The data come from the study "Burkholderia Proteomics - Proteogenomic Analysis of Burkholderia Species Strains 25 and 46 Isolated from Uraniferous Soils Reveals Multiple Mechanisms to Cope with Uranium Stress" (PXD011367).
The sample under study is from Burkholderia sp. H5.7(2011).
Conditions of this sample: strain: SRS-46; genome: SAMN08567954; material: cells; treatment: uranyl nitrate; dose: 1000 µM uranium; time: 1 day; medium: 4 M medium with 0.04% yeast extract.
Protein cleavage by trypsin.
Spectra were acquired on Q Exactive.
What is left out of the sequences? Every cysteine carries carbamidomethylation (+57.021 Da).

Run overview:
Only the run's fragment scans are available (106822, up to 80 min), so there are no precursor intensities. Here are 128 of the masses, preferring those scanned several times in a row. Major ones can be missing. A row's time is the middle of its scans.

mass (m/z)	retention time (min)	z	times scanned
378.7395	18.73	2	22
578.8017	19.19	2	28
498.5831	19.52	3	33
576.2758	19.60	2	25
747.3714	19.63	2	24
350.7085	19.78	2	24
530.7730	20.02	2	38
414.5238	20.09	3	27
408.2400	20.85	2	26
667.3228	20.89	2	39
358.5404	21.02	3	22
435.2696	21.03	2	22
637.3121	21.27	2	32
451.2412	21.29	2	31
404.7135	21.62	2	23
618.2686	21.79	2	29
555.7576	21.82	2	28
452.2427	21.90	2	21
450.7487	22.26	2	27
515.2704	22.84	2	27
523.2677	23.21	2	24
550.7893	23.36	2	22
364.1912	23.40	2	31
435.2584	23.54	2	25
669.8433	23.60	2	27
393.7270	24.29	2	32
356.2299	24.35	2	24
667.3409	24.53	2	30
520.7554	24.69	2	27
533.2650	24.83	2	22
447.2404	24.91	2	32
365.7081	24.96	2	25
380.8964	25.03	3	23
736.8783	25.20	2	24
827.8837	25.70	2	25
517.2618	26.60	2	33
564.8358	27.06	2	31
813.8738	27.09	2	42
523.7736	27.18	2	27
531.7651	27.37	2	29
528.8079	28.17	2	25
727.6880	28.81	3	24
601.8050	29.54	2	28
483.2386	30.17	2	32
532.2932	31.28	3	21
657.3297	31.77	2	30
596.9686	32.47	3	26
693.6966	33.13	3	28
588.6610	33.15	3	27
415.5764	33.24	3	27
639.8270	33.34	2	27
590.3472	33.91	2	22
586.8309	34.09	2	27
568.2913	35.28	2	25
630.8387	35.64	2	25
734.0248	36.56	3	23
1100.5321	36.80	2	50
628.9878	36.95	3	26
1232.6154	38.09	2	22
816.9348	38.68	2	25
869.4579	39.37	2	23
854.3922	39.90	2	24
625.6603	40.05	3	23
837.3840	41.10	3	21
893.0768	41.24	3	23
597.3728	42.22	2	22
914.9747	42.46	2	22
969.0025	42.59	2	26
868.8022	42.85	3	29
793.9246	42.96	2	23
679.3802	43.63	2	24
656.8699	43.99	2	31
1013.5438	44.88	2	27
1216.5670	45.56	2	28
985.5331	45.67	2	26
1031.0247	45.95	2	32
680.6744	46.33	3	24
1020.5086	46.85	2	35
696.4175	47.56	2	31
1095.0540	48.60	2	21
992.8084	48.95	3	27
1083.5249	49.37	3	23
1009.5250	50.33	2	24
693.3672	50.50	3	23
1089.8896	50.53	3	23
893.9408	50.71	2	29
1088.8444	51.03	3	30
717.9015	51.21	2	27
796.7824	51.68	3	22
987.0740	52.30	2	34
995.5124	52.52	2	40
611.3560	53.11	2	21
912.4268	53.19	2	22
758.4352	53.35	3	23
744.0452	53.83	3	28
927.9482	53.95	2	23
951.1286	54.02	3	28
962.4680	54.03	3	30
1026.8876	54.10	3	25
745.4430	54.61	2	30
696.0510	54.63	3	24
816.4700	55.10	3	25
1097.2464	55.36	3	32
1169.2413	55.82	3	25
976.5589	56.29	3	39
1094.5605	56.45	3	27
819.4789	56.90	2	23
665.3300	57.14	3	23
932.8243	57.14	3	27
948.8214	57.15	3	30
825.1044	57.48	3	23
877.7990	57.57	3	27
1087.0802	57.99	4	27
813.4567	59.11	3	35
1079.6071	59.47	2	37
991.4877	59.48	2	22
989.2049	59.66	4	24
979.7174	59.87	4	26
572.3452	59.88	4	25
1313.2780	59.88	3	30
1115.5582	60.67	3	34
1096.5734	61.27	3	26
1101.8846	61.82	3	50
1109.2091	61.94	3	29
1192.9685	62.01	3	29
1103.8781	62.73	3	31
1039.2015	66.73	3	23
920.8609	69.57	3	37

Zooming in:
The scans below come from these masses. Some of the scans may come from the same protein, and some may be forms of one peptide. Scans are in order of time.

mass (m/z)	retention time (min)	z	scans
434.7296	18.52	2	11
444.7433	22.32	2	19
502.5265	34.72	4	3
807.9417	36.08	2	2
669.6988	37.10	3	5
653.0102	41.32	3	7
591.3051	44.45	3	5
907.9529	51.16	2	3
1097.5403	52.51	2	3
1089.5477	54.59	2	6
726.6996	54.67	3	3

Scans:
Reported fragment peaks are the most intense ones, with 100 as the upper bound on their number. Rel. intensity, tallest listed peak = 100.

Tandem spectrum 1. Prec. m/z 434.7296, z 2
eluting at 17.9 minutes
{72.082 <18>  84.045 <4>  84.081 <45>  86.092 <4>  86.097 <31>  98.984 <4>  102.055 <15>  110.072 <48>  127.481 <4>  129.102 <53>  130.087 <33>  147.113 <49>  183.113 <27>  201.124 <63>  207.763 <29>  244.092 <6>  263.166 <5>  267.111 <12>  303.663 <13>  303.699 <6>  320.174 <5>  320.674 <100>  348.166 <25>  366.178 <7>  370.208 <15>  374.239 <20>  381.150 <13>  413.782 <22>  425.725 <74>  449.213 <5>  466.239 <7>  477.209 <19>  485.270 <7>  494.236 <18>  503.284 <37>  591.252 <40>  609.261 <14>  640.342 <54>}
Best match: EVHENIK (0.99)
Protein: Ketol-acid reductoisomerase (NADP(+)) (ilvC, A0A102RJE1, Burkholderia cepacia)
Peak annotations: 320.674 [y5(2+)] | 425.725 [parent-H2O(2+)] | 201.124 [a2] | 640.342 [y5] | 129.102 [y1-H2O] | 147.113 [y1] | 110.072 [Imm-H] | 84.081 [Imm-K-NH3] | 591.252 [b5-H2O] | 503.284 [y4] | 130.087 [y1-NH3] | 86.097 [Imm-L/I] | 348.166 [b3-H2O] | 374.239 [y3] | 477.209 [b4-H2O] | 72.082 [Imm-V] | 494.236 [HENI internal] | 102.055 [a1] | 370.208 [y6(2+)] | 609.261 [b5] | 381.150 [HEN internal] | 267.111 [HE internal] | 366.178 [b3] | 485.270 [y4-H2O] | 244.092 [EN internal] | 84.045 [Imm-E-H2O]

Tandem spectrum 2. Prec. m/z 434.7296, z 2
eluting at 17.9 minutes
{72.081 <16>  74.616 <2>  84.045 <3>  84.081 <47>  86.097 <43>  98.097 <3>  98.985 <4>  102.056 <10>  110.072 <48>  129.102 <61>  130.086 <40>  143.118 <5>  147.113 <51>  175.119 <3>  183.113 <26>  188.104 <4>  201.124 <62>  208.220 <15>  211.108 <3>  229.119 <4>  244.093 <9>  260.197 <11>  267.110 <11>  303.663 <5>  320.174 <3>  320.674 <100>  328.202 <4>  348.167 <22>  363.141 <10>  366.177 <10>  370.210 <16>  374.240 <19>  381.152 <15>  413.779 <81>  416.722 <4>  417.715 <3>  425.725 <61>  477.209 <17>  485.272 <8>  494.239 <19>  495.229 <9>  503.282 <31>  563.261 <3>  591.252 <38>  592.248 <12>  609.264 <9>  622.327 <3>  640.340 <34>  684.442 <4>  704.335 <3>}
Same precursor as scan 1 and at about the same time. Shared peaks include scan 1's b3, b5, y1, y3, y4, y5, y5(2+) and y6(2+).
Best match: EVHENIK (0.99)
Protein: Ketol-acid reductoisomerase (NADP(+)) (ilvC, A0A102RJE1, Burkholderia cepacia)
Peak annotations: 320.674 [y5(2+)] | 201.124 [a2] | 425.725 [parent-H2O(2+)] | 129.102 [y1-H2O] | 147.113 [y1] | 110.072 [Imm-H] | 84.081 [Imm-K-NH3] | 86.097 [Imm-L/I] | 130.086 [y1-NH3] | 591.252 [b5-H2O] | 640.340 [y5] | 503.282 [y4] | 348.167 [b3-H2O] | 374.240 [y3] | 494.239 [HENI internal] | 477.209 [b4-H2O] | 72.081 [Imm-V] | 370.210 [y6(2+)] | 381.152 [HEN internal] | 267.110 [HE internal] | 260.197 [y2] | 102.056 [a1] | 366.177 [b3] | 363.141 [HEN-H2O internal] | 609.264 [b5] | 244.093 [EN internal] | 485.272 [y4-H2O] | 229.119 [b2] | 84.045 [Imm-E-H2O] | 622.327 [y5-H2O] | 704.335 [b6-H2O] | 211.108 [b2-H2O]

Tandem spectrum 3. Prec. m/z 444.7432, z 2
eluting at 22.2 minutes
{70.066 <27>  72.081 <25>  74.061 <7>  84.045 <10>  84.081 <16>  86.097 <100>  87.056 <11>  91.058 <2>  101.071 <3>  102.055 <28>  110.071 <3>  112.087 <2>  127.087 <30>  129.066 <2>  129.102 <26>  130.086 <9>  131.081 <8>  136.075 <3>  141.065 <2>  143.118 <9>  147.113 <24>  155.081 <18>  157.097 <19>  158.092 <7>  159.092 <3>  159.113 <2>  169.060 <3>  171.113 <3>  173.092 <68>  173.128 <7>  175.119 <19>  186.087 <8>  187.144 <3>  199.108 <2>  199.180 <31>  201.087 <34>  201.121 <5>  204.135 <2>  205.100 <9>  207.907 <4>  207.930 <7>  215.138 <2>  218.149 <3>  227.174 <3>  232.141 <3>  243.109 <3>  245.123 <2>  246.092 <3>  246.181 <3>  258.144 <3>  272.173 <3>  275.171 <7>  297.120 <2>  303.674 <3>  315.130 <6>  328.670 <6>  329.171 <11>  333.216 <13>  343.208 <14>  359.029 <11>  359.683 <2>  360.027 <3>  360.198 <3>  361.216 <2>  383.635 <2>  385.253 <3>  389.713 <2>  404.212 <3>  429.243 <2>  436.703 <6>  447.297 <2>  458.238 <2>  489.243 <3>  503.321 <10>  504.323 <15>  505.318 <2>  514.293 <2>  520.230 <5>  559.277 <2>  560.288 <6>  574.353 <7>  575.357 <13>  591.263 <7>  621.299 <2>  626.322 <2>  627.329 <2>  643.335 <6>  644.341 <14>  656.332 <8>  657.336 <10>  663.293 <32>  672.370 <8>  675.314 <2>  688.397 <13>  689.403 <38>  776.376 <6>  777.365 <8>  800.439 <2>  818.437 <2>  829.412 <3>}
Best match: AENAGLSVK (0.99)
Protein: Ketol-acid reductoisomerase (NADP(+)) (ilvC, A0A102RJE1, Burkholderia cepacia)
Peak annotations: 86.097 [Imm-L/I] | 173.092 [a2] | 201.087 [b2] | 102.055 [Imm-E] | 129.102 [y1-H2O] | 72.081 [Imm-V] | 147.113 [y1] | 84.081 [Imm-K-NH3] | 333.216 [y3] | 688.397 [y7] | 87.056 [Imm-N] | 503.321 [y5] | 84.045 [Imm-E-H2O] | 130.086 [y1-NH3] | 574.353 [y6] | 315.130 [b3] | 243.109 [NAG internal] | 258.144 [GLS internal] | 246.181 [y2] | 215.138 [y4-NH3(2+)] | 297.120 [b3-H2O]

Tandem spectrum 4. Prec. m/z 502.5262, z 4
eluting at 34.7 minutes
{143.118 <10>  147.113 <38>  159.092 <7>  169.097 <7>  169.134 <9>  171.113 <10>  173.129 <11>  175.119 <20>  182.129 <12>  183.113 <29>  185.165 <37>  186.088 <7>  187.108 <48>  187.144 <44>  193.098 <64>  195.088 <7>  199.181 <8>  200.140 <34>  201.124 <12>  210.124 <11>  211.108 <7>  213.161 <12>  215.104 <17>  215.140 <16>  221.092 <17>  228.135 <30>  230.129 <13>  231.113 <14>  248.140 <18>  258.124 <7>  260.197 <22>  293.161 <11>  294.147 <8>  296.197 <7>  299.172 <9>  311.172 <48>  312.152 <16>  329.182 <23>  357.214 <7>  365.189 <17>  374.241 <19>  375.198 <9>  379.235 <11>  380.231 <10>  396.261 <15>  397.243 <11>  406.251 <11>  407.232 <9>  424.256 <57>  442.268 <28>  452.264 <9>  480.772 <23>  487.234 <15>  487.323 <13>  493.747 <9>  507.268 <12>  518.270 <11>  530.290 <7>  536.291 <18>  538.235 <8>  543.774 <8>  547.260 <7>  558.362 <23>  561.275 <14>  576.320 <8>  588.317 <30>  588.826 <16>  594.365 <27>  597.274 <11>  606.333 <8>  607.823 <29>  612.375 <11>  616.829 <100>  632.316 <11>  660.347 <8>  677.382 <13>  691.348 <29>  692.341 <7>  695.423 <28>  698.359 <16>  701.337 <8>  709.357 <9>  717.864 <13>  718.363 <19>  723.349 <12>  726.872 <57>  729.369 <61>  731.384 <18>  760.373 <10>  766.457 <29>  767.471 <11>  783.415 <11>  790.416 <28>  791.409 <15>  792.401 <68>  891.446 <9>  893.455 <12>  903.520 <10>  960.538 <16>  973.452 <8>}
Best match: QVTIIGYGSQGHAHALNLK (0.99)
Protein: Ketol-acid reductoisomerase (NADP(+)) (ilvC, A0A102RJE1, Burkholderia cepacia)
Peak annotations: 616.829 [y12(2+)] | 193.098 [GY-CO internal] | 726.872 [y14(2+)] | 424.256 [b4-H2O] | 311.172 [b3-H2O] | 187.144 [TI-CO internal] | 147.113 [y1] | 200.140 [a2] | 228.135 [b2] | 588.317 [y11(2+)] | 607.823 [y12-H2O(2+)] | 183.113 [VT-H2O internal] | 766.457 [y7] | 695.423 [y6] | 442.268 [b4] | 594.365 [b6-H2O] | 329.182 [b3] | 480.772 [y9(2+)] | 558.362 [y5] | 260.197 [y2] | 718.363 [y14-NH3(2+)] | 374.241 [y3] | 536.291 [y10-NH3(2+)] | 221.092 [GY internal] | 312.152 [b3-NH3] | 215.140 [TI internal] | 960.538 [y9] | 698.359 [y13(2+)] | 717.864 [y14-H2O(2+)] | 487.323 [y4] | 201.124 [VT internal] | 210.124 [b2-H2O] | 612.375 [b6] | 783.415 [y15(2+)] | 173.129 [VT-CO internal] | 143.118 [IG-CO internal] | 903.520 [y8] | 171.113 [IG internal] | 299.172 [ALN internal] | 452.264 [y8(2+)] | 357.214 [y3-NH3] | 211.108 [b2-NH3] | 195.088 [GH internal] | 186.088 [QG internal]

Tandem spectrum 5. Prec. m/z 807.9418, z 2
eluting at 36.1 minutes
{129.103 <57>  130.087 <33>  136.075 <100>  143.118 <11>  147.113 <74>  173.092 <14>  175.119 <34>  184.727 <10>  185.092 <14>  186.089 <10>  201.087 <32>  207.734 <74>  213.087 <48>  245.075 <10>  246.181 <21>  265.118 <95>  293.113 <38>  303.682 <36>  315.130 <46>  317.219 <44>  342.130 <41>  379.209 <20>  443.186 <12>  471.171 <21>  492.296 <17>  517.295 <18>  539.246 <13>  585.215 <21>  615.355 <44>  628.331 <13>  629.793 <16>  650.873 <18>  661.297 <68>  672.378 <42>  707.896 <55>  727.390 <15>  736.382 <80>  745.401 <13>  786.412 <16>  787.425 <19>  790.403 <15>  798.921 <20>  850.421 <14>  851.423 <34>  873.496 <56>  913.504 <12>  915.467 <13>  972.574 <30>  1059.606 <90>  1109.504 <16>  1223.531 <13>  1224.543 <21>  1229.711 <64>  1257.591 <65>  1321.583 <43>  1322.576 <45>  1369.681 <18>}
Compared with scan 3, this peptide measures about 726.40 Da heavier. Shared peaks include scan 3's b2, b3, y1 and y2. Shifted by that mass: scan 3's y3 to 1059.606 (y10 here), y5 to 1229.711 (y12 here).
Best match: AENAGLSVKEVAEAVK (0.99)
Protein: Ketol-acid reductoisomerase (NADP(+)) (ilvC, A0A102RJE1, Burkholderia cepacia)
Peak annotations: 1059.606 [y10] | 147.113 [y1] | 1229.711 [y12] | 129.103 [y1-H2O] | 873.496 [y8] | 707.896 [y14(2+)] | 315.130 [b3] | 615.355 [y12(2+)] | 317.219 [y3] | 130.087 [y1-NH3] | 201.087 [b2] | 972.574 [y9] | 246.181 [y2] | 798.921 [parent-H2O(2+)] | 517.295 [y5] | 1369.681 [b14] | 650.873 [y13(2+)] | 727.390 [y7-H2O] | 173.092 [a2] | 745.401 [y7] | 539.246 [b6-NH3] | 443.186 [b5]
Likely co-fragmented peptide: YEPDEENPM(ox)LGFR (2+, m/z 806.85): 175.119 [y1] | 293.113 [b2] | 379.209 [y3] | 736.382 [y6] | 850.421 [y7] | 1223.531 [y10]

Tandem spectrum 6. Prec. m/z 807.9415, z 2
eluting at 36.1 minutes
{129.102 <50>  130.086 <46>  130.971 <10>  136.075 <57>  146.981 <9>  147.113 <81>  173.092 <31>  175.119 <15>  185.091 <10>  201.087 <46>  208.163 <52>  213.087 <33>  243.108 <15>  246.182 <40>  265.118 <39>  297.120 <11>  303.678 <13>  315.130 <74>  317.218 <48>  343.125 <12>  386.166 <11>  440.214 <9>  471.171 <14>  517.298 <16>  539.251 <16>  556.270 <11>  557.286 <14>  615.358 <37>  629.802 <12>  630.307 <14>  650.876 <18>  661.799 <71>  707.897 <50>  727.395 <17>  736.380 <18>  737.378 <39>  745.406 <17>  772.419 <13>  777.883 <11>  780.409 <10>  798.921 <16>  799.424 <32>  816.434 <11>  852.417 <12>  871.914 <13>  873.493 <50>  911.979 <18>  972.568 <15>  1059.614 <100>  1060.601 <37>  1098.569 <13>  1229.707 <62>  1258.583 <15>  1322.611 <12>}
The same precursor as scan 5 and at about the same time. The peaks in common include scan 5's y5, y7, y9, y10, y12, y12(2+), y13(2+) and y14(2+).
Best match: AENAGLSVKEVAEAVK (0.99)
Protein: Ketol-acid reductoisomerase (NADP(+)) (ilvC, A0A102RJE1, Burkholderia cepacia)
Peak annotations: 1059.614 [y10] | 147.113 [y1] | 315.130 [b3] | 1229.707 [y12] | 707.897 [y14(2+)] | 129.102 [y1-H2O] | 317.218 [y3] | 130.086 [y1-NH3] | 201.087 [b2] | 246.182 [y2] | 615.358 [y12(2+)] | 799.424 [parent-NH3(2+)] | 173.092 [a2] | 650.876 [y13(2+)] | 745.406 [y7] | 727.395 [y7-H2O] | 539.251 [b6-NH3] | 517.298 [y5] | 243.108 [NAG internal] | 972.568 [y9] | 772.419 [y15(2+)] | 1098.569 [b11] | 297.120 [b3-H2O] | 386.166 [b4] | 556.270 [b6]

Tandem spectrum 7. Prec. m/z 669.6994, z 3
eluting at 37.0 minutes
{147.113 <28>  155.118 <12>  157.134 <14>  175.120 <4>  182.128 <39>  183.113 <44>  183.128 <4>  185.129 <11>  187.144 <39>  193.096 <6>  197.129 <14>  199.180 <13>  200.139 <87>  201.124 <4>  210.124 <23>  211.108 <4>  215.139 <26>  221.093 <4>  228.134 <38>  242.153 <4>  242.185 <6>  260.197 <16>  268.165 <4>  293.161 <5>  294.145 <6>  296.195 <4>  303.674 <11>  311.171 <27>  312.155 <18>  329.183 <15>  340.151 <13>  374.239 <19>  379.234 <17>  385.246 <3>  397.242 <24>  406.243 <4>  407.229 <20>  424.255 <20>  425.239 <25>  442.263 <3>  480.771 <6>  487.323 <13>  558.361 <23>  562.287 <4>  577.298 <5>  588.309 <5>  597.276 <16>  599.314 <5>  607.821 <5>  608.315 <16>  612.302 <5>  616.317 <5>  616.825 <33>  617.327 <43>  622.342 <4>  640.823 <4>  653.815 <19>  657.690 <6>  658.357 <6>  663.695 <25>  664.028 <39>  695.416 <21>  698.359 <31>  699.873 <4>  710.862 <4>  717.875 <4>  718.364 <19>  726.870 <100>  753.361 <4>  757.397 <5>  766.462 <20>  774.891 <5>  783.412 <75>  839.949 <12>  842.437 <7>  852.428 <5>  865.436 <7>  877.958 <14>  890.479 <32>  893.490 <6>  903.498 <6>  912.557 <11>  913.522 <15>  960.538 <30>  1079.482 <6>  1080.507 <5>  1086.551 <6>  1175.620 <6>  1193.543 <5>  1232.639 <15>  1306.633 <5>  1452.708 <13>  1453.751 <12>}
The same neutral mass as scan 4, at another charge, but 2 min later. Recurring here: scan 4's y7, y9, y9(2+), y11(2+), y12(2+), y13(2+), y14(2+) and y15(2+).
Best match: QVTIIGYGSQGHAHALNLK (0.99)
Protein: Ketol-acid reductoisomerase (NADP(+)) (ilvC, A0A102RJE1, Burkholderia cepacia)
Peak annotations: 726.870 [y14(2+)] | 200.139 [a2] | 783.412 [y15(2+)] | 183.113 [VT-H2O internal] | 617.327 [y12(2+) isotope] | 187.144 [TI-CO internal] | 664.028 [parent-NH3(3+)] | 228.134 [b2] | 616.825 [y12(2+)] | 890.479 [y17(2+)] | 698.359 [y13(2+)] | 960.538 [y9] | 147.113 [y1] | 311.171 [b3-H2O] | 215.139 [TI internal] | 425.239 [b4-NH3] | 663.695 [parent-H2O(3+)] | 558.361 [y5] | 210.124 [b2-H2O] | 695.416 [y6] | 766.462 [y7] | 424.255 [b4-H2O] | 374.239 [y3] | 718.364 [y14-NH3(2+)] | 312.155 [b3-NH3] | 608.315 [y12-NH3(2+)] | 260.197 [y2] | 1232.639 [y12] | 329.183 [b3] | 197.129 [TI-H2O internal] | 157.134 [AL-CO internal] | 487.323 [y4] | 1452.708 [y14] | 839.949 [y16(2+)] | 185.129 [AL internal] | 865.436 [b17-H2O(2+)] | 242.185 [y2-H2O] | 480.771 [y9(2+)] | 1086.551 [b11-H2O] | 903.498 [y8] | 193.096 [GY-CO internal] | 1175.620 [y11] | 612.302 [b12-H2O(2+)] | 588.309 [y11(2+)] | 607.821 [y12-H2O(2+)] | 774.891 [y15-NH3(2+)] | 221.093 [GY internal] | 717.875 [y14-H2O(2+)] | 201.124 [VT internal] | 211.108 [b2-NH3] | 442.263 [b4] | 385.246 [TIIG internal]

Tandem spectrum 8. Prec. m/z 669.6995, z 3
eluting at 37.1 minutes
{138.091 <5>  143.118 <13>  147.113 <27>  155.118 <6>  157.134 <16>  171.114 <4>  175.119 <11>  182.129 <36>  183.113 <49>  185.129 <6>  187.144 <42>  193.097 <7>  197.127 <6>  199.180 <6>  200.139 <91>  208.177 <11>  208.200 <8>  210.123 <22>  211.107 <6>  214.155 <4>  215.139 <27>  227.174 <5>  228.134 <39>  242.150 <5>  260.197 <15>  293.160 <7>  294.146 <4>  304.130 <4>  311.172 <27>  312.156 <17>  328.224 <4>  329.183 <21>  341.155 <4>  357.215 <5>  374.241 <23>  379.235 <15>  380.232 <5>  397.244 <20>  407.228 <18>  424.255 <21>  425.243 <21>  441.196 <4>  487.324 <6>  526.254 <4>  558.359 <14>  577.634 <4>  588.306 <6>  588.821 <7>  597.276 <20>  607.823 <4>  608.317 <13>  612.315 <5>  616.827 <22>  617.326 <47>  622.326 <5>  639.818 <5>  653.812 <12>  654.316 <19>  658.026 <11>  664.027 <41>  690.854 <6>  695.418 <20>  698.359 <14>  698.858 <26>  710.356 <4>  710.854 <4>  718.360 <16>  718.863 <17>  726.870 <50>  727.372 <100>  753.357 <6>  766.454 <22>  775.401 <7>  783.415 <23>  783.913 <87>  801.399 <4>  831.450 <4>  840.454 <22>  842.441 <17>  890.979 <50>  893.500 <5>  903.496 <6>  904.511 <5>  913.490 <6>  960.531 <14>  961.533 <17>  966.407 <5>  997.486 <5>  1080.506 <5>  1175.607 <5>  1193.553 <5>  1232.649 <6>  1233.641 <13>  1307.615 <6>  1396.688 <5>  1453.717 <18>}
Same precursor as scan 7 and at about the same time. Recurring here: scan 7's y6, y7, y9, y12, y12(2+), y13(2+), y14(2+) and y15(2+).
Best match: QVTIIGYGSQGHAHALNLK (0.99)
Protein: Ketol-acid reductoisomerase (NADP(+)) (ilvC, A0A102RJE1, Burkholderia cepacia)
Peak annotations: 200.139 [a2] | 726.870 [y14(2+)] | 664.027 [parent-NH3(3+)] | 228.134 [b2] | 147.113 [y1] | 311.172 [b3-H2O] | 374.241 [y3] | 783.415 [y15(2+)] | 766.454 [y7] | 210.123 [b2-H2O] | 616.827 [y12(2+)] | 424.255 [b4-H2O] | 425.243 [b4-NH3] | 329.183 [b3] | 695.418 [y6] | 718.863 [y14-NH3(2+) isotope] | 312.156 [b3-NH3] | 961.533 [y9 isotope] | 718.360 [y14-NH3(2+)] | 260.197 [y2] | 698.359 [y13(2+)] | 558.359 [y5] | 960.531 [y9] | 608.317 [y12-NH3(2+)] | 211.107 [b2-NH3] | 487.324 [y4] | 1232.649 [y12] | 357.215 [y3-NH3] | 612.315 [b12-H2O(2+)] | 607.823 [y12-H2O(2+)] | 328.224 [TII internal]

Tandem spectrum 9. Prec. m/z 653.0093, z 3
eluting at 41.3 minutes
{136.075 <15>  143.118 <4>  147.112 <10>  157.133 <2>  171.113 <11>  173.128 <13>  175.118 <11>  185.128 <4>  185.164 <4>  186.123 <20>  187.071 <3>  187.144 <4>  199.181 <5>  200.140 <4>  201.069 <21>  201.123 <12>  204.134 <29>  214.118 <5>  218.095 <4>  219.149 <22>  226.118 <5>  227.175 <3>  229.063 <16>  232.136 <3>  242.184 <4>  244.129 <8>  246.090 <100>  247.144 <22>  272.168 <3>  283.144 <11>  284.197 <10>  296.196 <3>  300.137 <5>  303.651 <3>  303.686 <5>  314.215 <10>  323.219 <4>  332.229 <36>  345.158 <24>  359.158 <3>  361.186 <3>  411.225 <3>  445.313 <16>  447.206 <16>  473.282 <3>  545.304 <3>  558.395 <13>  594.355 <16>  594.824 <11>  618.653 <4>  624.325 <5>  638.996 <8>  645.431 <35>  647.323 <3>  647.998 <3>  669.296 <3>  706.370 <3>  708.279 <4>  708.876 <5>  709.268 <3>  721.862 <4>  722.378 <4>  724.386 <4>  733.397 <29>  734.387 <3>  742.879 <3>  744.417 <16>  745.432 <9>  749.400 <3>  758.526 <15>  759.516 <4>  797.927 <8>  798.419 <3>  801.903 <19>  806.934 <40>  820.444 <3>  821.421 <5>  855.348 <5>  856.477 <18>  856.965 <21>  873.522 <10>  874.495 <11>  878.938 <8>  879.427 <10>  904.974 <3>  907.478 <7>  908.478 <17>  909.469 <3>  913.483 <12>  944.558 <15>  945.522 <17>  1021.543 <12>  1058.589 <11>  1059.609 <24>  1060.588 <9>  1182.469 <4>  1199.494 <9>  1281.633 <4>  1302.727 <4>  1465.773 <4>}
Best match: MNVFYDKDADLSLIKGK (0.99)
Protein: Ketol-acid reductoisomerase (NADP(+)) (ilvC, A0A102RJE1, Burkholderia cepacia)
Peak annotations: 246.090 [b2] | 806.934 [y14(2+)] | 332.229 [y3] | 645.431 [y6] | 733.397 [y13(2+)] | 204.134 [y2] | 345.158 [b3] | 1059.609 [y10] | 247.144 [VF internal] | 219.149 [VF-CO internal] | 186.123 [y2-H2O] | 856.477 [y15(2+)] | 445.313 [y4] | 594.355 [y11(2+)] | 229.063 [b2-NH3] | 136.075 [Imm-Y] | 758.526 [y7] | 558.395 [y5] | 173.128 [LS-CO internal] | 201.123 [LS internal] | 913.483 [y16(2+)] | 314.215 [y6-H2O(2+)] | 147.112 [y1] | 1199.494 [b10] | 244.129 [DK internal] | 797.927 [y14-H2O(2+)] | 214.118 [NV internal] | 199.181 [LI-CO internal] | 323.219 [y6(2+)] | 242.184 [IK internal] | 218.095 [a2] | 1465.773 [y13] | 724.386 [y13-H2O(2+)] | 1302.727 [y12] | 1182.469 [b10-NH3] | 904.974 [y16-NH3(2+)] | 798.419 [y14-NH3(2+)] | 647.323 [parent-NH3(3+)] | 187.071 [DA internal] | 359.158 [DKD internal] | 227.175 [LI internal] | 361.186 [NVF internal]

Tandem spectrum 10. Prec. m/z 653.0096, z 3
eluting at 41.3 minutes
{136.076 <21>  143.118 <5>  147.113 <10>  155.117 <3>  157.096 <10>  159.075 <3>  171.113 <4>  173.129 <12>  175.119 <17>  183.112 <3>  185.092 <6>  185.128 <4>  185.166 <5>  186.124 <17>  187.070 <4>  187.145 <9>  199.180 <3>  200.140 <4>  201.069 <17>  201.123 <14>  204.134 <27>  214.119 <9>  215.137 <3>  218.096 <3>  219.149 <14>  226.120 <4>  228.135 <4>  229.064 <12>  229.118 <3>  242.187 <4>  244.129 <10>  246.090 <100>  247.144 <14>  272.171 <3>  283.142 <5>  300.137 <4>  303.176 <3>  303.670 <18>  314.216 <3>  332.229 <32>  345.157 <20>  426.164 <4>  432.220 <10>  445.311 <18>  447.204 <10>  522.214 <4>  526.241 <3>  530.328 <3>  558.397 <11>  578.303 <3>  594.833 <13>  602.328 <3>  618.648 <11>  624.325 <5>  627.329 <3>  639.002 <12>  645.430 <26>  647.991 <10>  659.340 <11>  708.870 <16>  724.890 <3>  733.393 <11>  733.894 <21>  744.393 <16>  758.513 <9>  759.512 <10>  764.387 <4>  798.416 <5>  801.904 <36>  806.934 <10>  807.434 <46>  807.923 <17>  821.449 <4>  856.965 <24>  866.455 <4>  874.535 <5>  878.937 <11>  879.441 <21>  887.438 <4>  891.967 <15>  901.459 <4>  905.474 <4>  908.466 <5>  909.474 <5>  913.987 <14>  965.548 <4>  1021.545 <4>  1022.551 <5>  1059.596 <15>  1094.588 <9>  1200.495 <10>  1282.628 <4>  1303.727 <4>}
Same precursor as scan 9 and at about the same time. The peaks in common include scan 9's y3, y4, y5, y6, y7, y10, y13(2+) and y14(2+).
Best match: MNVFYDKDADLSLIKGK (0.99)
Protein: Ketol-acid reductoisomerase (NADP(+)) (ilvC, A0A102RJE1, Burkholderia cepacia)
Peak annotations: 246.090 [b2] | 332.229 [y3] | 204.134 [y2] | 645.430 [y6] | 136.076 [Imm-Y] | 345.157 [b3] | 445.311 [y4] | 186.124 [y2-H2O] | 1059.596 [y10] | 229.064 [b2-NH3] | 733.393 [y13(2+)] | 558.397 [y5] | 147.113 [y1] | 806.934 [y14(2+)] | 758.513 [y7] | 798.416 [y14-NH3(2+)] | 426.164 [FYD internal] | 724.890 [y13-NH3(2+)] | 314.216 [y6-H2O(2+)] | 218.096 [a2]

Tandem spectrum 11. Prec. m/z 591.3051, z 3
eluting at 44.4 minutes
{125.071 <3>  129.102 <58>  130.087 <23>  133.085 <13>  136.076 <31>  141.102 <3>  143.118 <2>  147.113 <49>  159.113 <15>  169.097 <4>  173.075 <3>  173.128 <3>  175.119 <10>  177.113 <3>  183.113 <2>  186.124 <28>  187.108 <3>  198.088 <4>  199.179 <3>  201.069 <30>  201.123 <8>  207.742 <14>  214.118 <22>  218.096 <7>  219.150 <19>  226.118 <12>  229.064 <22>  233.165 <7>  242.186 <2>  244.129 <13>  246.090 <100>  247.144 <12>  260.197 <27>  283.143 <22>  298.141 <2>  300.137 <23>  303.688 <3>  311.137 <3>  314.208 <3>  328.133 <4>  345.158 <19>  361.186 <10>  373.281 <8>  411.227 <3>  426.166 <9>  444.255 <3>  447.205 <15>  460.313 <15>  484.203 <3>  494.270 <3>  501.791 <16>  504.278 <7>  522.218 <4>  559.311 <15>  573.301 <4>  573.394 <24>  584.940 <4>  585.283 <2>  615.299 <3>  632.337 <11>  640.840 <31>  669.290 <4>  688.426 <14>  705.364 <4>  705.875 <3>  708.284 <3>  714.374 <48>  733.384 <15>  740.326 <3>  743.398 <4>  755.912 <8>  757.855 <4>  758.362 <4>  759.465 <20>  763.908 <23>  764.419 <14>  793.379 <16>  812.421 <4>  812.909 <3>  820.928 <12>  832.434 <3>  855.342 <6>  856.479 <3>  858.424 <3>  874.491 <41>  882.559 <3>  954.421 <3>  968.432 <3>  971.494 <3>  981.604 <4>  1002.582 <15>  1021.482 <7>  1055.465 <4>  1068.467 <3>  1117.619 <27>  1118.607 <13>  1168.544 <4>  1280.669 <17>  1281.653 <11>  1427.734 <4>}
Compared with scan 9, the neutral mass is about 185.11 Da lighter. The peaks in common include that scan's b2, b3 and y1. Moved by the same mass, divided by the ion's charge: scan 9's y4 to 260.197 (y2 here), y5 to 373.281 (y3 here), y6 to 460.313 (y4 here), y10 to 874.491 (y8 here), y11(2+) to 501.791 (y9(2+) here).
Best match: MNVFYDKDADLSLIK (0.99)
Protein: Ketol-acid reductoisomerase (NADP(+)) (ilvC, A0A102RJE1, Burkholderia cepacia)
Peak annotations: 246.090 [b2] | 129.102 [y1-H2O] | 147.113 [y1] | 714.374 [y12(2+)] | 874.491 [y8] | 640.840 [y11(2+)] | 136.076 [Imm-Y] | 186.124 [NV-CO internal] | 260.197 [y2] | 1117.619 [y10] | 573.394 [y5] | 130.087 [y1-NH3] | 763.908 [y13(2+)] | 214.118 [NV internal] | 283.143 [FY-CO internal] | 229.064 [b2-NH3] | 759.465 [y7] | 345.158 [b3] | 219.150 [VF-CO internal] | 1280.669 [y11] | 501.791 [y9(2+)] | 1002.582 [y9] | 559.311 [y10(2+)] | 460.313 [y4] | 688.426 [y6] | 244.129 [DK internal] | 820.928 [y14(2+)] | 247.144 [VF internal] | 361.186 [NVF internal] | 426.166 [FYD internal] | 201.123 [LS internal] | 373.281 [y3] | 218.096 [a2] | 1427.734 [y12] | 812.421 [y14-NH3(2+)] | 705.364 [y12-H2O(2+)] | 522.218 [YDKD internal] | 328.133 [b3-NH3] | 856.479 [y8-H2O] | 173.128 [LS-CO internal] | 311.137 [FY internal] | 314.208 [LSL internal] | 183.113 [LS-H2O internal] | 242.186 [y2-H2O]

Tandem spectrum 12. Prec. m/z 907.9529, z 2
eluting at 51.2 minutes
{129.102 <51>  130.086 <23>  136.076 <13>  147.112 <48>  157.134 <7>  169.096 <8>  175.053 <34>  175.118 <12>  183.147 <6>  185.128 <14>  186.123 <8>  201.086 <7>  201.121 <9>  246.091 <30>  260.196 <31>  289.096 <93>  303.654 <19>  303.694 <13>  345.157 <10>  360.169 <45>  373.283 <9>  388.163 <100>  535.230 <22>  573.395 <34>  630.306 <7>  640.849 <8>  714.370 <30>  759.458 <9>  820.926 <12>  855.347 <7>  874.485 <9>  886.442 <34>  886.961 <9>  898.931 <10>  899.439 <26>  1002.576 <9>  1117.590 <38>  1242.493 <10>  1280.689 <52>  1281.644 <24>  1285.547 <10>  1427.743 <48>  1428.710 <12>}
Relative to scan 11, this peptide measures about 43.00 Da heavier. Shared peaks include scan 11's y3, y5, y7, y8, y9, y12, y12(2+) and y14(2+). Shifted by that mass: scan 11's b2 to 289.096, b3 to 388.163.
Best match: (carb)-MNVFYDKDADLSLIK (0.90)
Protein: Ketol-acid reductoisomerase (NADP(+)) (ilvC, A0A102RJE1, Burkholderia cepacia)
Peak annotations: 388.163 [b3] | 289.096 [b2] | 129.102 [y1-H2O] | 147.112 [y1] | 1427.743 [y12] | 360.169 [a3] | 175.053 [b1] | 573.395 [y5] | 260.196 [y2] | 714.370 [y12(2+)] | 899.439 [parent-NH3(2+)] | 130.086 [y1-NH3] | 535.230 [b4] | 136.076 [Imm-Y] | 820.926 [y14(2+)] | 1242.493 [b10] | 759.458 [y7] | 1002.576 [y9] | 373.283 [y3] | 874.485 [y8] | 201.121 [LS internal]

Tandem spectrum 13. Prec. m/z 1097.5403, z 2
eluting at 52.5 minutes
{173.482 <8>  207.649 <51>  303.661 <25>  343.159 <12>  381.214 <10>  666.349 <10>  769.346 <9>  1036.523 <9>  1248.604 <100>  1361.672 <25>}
Best match: GADVVM(ox)MLLPDEQIADVYAK (0.45); else GADVVMM(ox)LLPDEQIADVYAK (0.45)
The fragments leave the site open.
Protein: Ketol-acid reductoisomerase (NADP(+)) (ilvC, A0A102RJE1, Burkholderia cepacia)
Peak annotations under the best match: 1248.604 [y11] | 1361.672 [y12] | 343.159 [b4] | 666.349 [y6] | 381.214 [y3] | 1036.523 [y9]

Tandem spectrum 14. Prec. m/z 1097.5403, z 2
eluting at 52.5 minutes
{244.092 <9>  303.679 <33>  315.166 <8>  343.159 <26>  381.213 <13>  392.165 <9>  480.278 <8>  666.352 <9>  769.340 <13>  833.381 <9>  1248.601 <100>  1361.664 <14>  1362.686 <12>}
Best match: GADVVMM(ox)LLPDEQIADVYAK (0.45); else GADVVM(ox)MLLPDEQIADVYAK (0.45)
The fragments leave the site open.
Protein: Ketol-acid reductoisomerase (NADP(+)) (ilvC, A0A102RJE1, Burkholderia cepacia)
Peak annotations under the best match: 1248.601 [y11] | 343.159 [b4] | 381.213 [y3] | 833.381 [b8] | 244.092 [b3] | 392.165 [MM(ox)L internal] | 480.278 [y4] | 315.166 [a4]

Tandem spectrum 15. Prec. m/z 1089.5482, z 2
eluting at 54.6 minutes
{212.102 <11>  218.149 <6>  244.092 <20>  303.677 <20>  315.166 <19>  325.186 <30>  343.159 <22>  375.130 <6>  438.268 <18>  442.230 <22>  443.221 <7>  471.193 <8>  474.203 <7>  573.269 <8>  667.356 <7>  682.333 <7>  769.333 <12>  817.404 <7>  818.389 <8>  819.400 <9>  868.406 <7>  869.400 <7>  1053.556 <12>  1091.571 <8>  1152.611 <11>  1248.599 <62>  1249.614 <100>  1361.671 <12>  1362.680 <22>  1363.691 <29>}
Best match: GADVVMMLLPDEQIADVYAK (0.90)
Protein: Ketol-acid reductoisomerase (NADP(+)) (ilvC, A0A102RJE1, Burkholderia cepacia)
Peak annotations: 1248.599 [y11] | 343.159 [b4] | 442.230 [b5] | 244.092 [b3] | 315.166 [a4] | 1361.671 [y12] | 573.269 [b6] | 817.404 [b8] | 218.149 [y2]

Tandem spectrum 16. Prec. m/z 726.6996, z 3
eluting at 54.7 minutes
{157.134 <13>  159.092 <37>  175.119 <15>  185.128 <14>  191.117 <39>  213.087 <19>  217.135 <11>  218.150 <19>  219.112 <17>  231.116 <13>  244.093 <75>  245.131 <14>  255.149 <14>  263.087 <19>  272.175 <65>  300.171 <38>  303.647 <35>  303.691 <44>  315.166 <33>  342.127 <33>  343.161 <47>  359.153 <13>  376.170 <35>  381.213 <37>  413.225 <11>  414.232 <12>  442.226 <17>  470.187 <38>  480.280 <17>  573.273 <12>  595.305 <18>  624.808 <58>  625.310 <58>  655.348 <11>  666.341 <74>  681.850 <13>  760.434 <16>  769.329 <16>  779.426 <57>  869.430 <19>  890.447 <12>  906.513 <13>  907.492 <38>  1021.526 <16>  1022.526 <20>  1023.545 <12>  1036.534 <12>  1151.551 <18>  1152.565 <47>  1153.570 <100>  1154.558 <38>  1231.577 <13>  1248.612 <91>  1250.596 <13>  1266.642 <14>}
Same neutral mass as scan 15, in a different charge state and at about the same time. Recurring here: scan 15's b3, b4, b5, b6, y2 and y11.
Best match: GADVVMMLLPDEQIADVYAK (0.99)
Protein: Ketol-acid reductoisomerase (NADP(+)) (ilvC, A0A102RJE1, Burkholderia cepacia)
Peak annotations: 1248.612 [y11] | 244.093 [b3] | 666.341 [y6] | 625.310 [y11(2+) isotope] | 624.808 [y11(2+)] | 779.426 [y7] | 343.161 [b4] | 470.187 [PDEQ internal] | 907.492 [y8] | 381.213 [y3] | 376.170 [MML internal] | 315.166 [a4] | 342.127 [PDE internal] | 218.150 [y2] | 595.305 [y5] | 1151.551 [y10] | 480.280 [y4] | 442.226 [b5] | 1231.577 [y11-NH3] | 414.232 [a5] | 573.273 [b6] | 890.447 [y8-NH3] | 1036.534 [y9]

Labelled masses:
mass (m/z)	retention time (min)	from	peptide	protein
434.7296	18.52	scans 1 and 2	EVHENIK	ilvC
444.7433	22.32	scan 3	AENAGLSVK	ilvC
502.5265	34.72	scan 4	QVTIIGYGSQGHAHALNLK	ilvC
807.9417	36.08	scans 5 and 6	AENAGLSVKEVAEAVK	ilvC
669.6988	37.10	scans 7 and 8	QVTIIGYGSQGHAHALNLK	ilvC
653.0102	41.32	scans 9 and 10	MNVFYDKDADLSLIKGK	ilvC
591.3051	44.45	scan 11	MNVFYDKDADLSLIK	ilvC
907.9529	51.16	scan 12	(carb)-MNVFYDKDADLSLIK	ilvC
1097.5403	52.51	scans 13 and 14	GADVVM(ox)MLLPDEQIADVYAK (site uncertain)	ilvC
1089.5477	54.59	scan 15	GADVVMMLLPDEQIADVYAK	ilvC
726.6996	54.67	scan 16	GADVVMMLLPDEQIADVYAK	ilvC

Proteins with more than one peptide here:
- Scans 1, 2, 3, 4, 5, 6, 7, 8, 9, 10, 11, 12, 13, 14, 15 and 16: 7 peptides of Ketol-acid reductoisomerase (NADP(+)) (ilvC, A0A102RJE1, Burkholderia cepacia). These scans cover residues 1-36 and 56-98 of its 338 residues.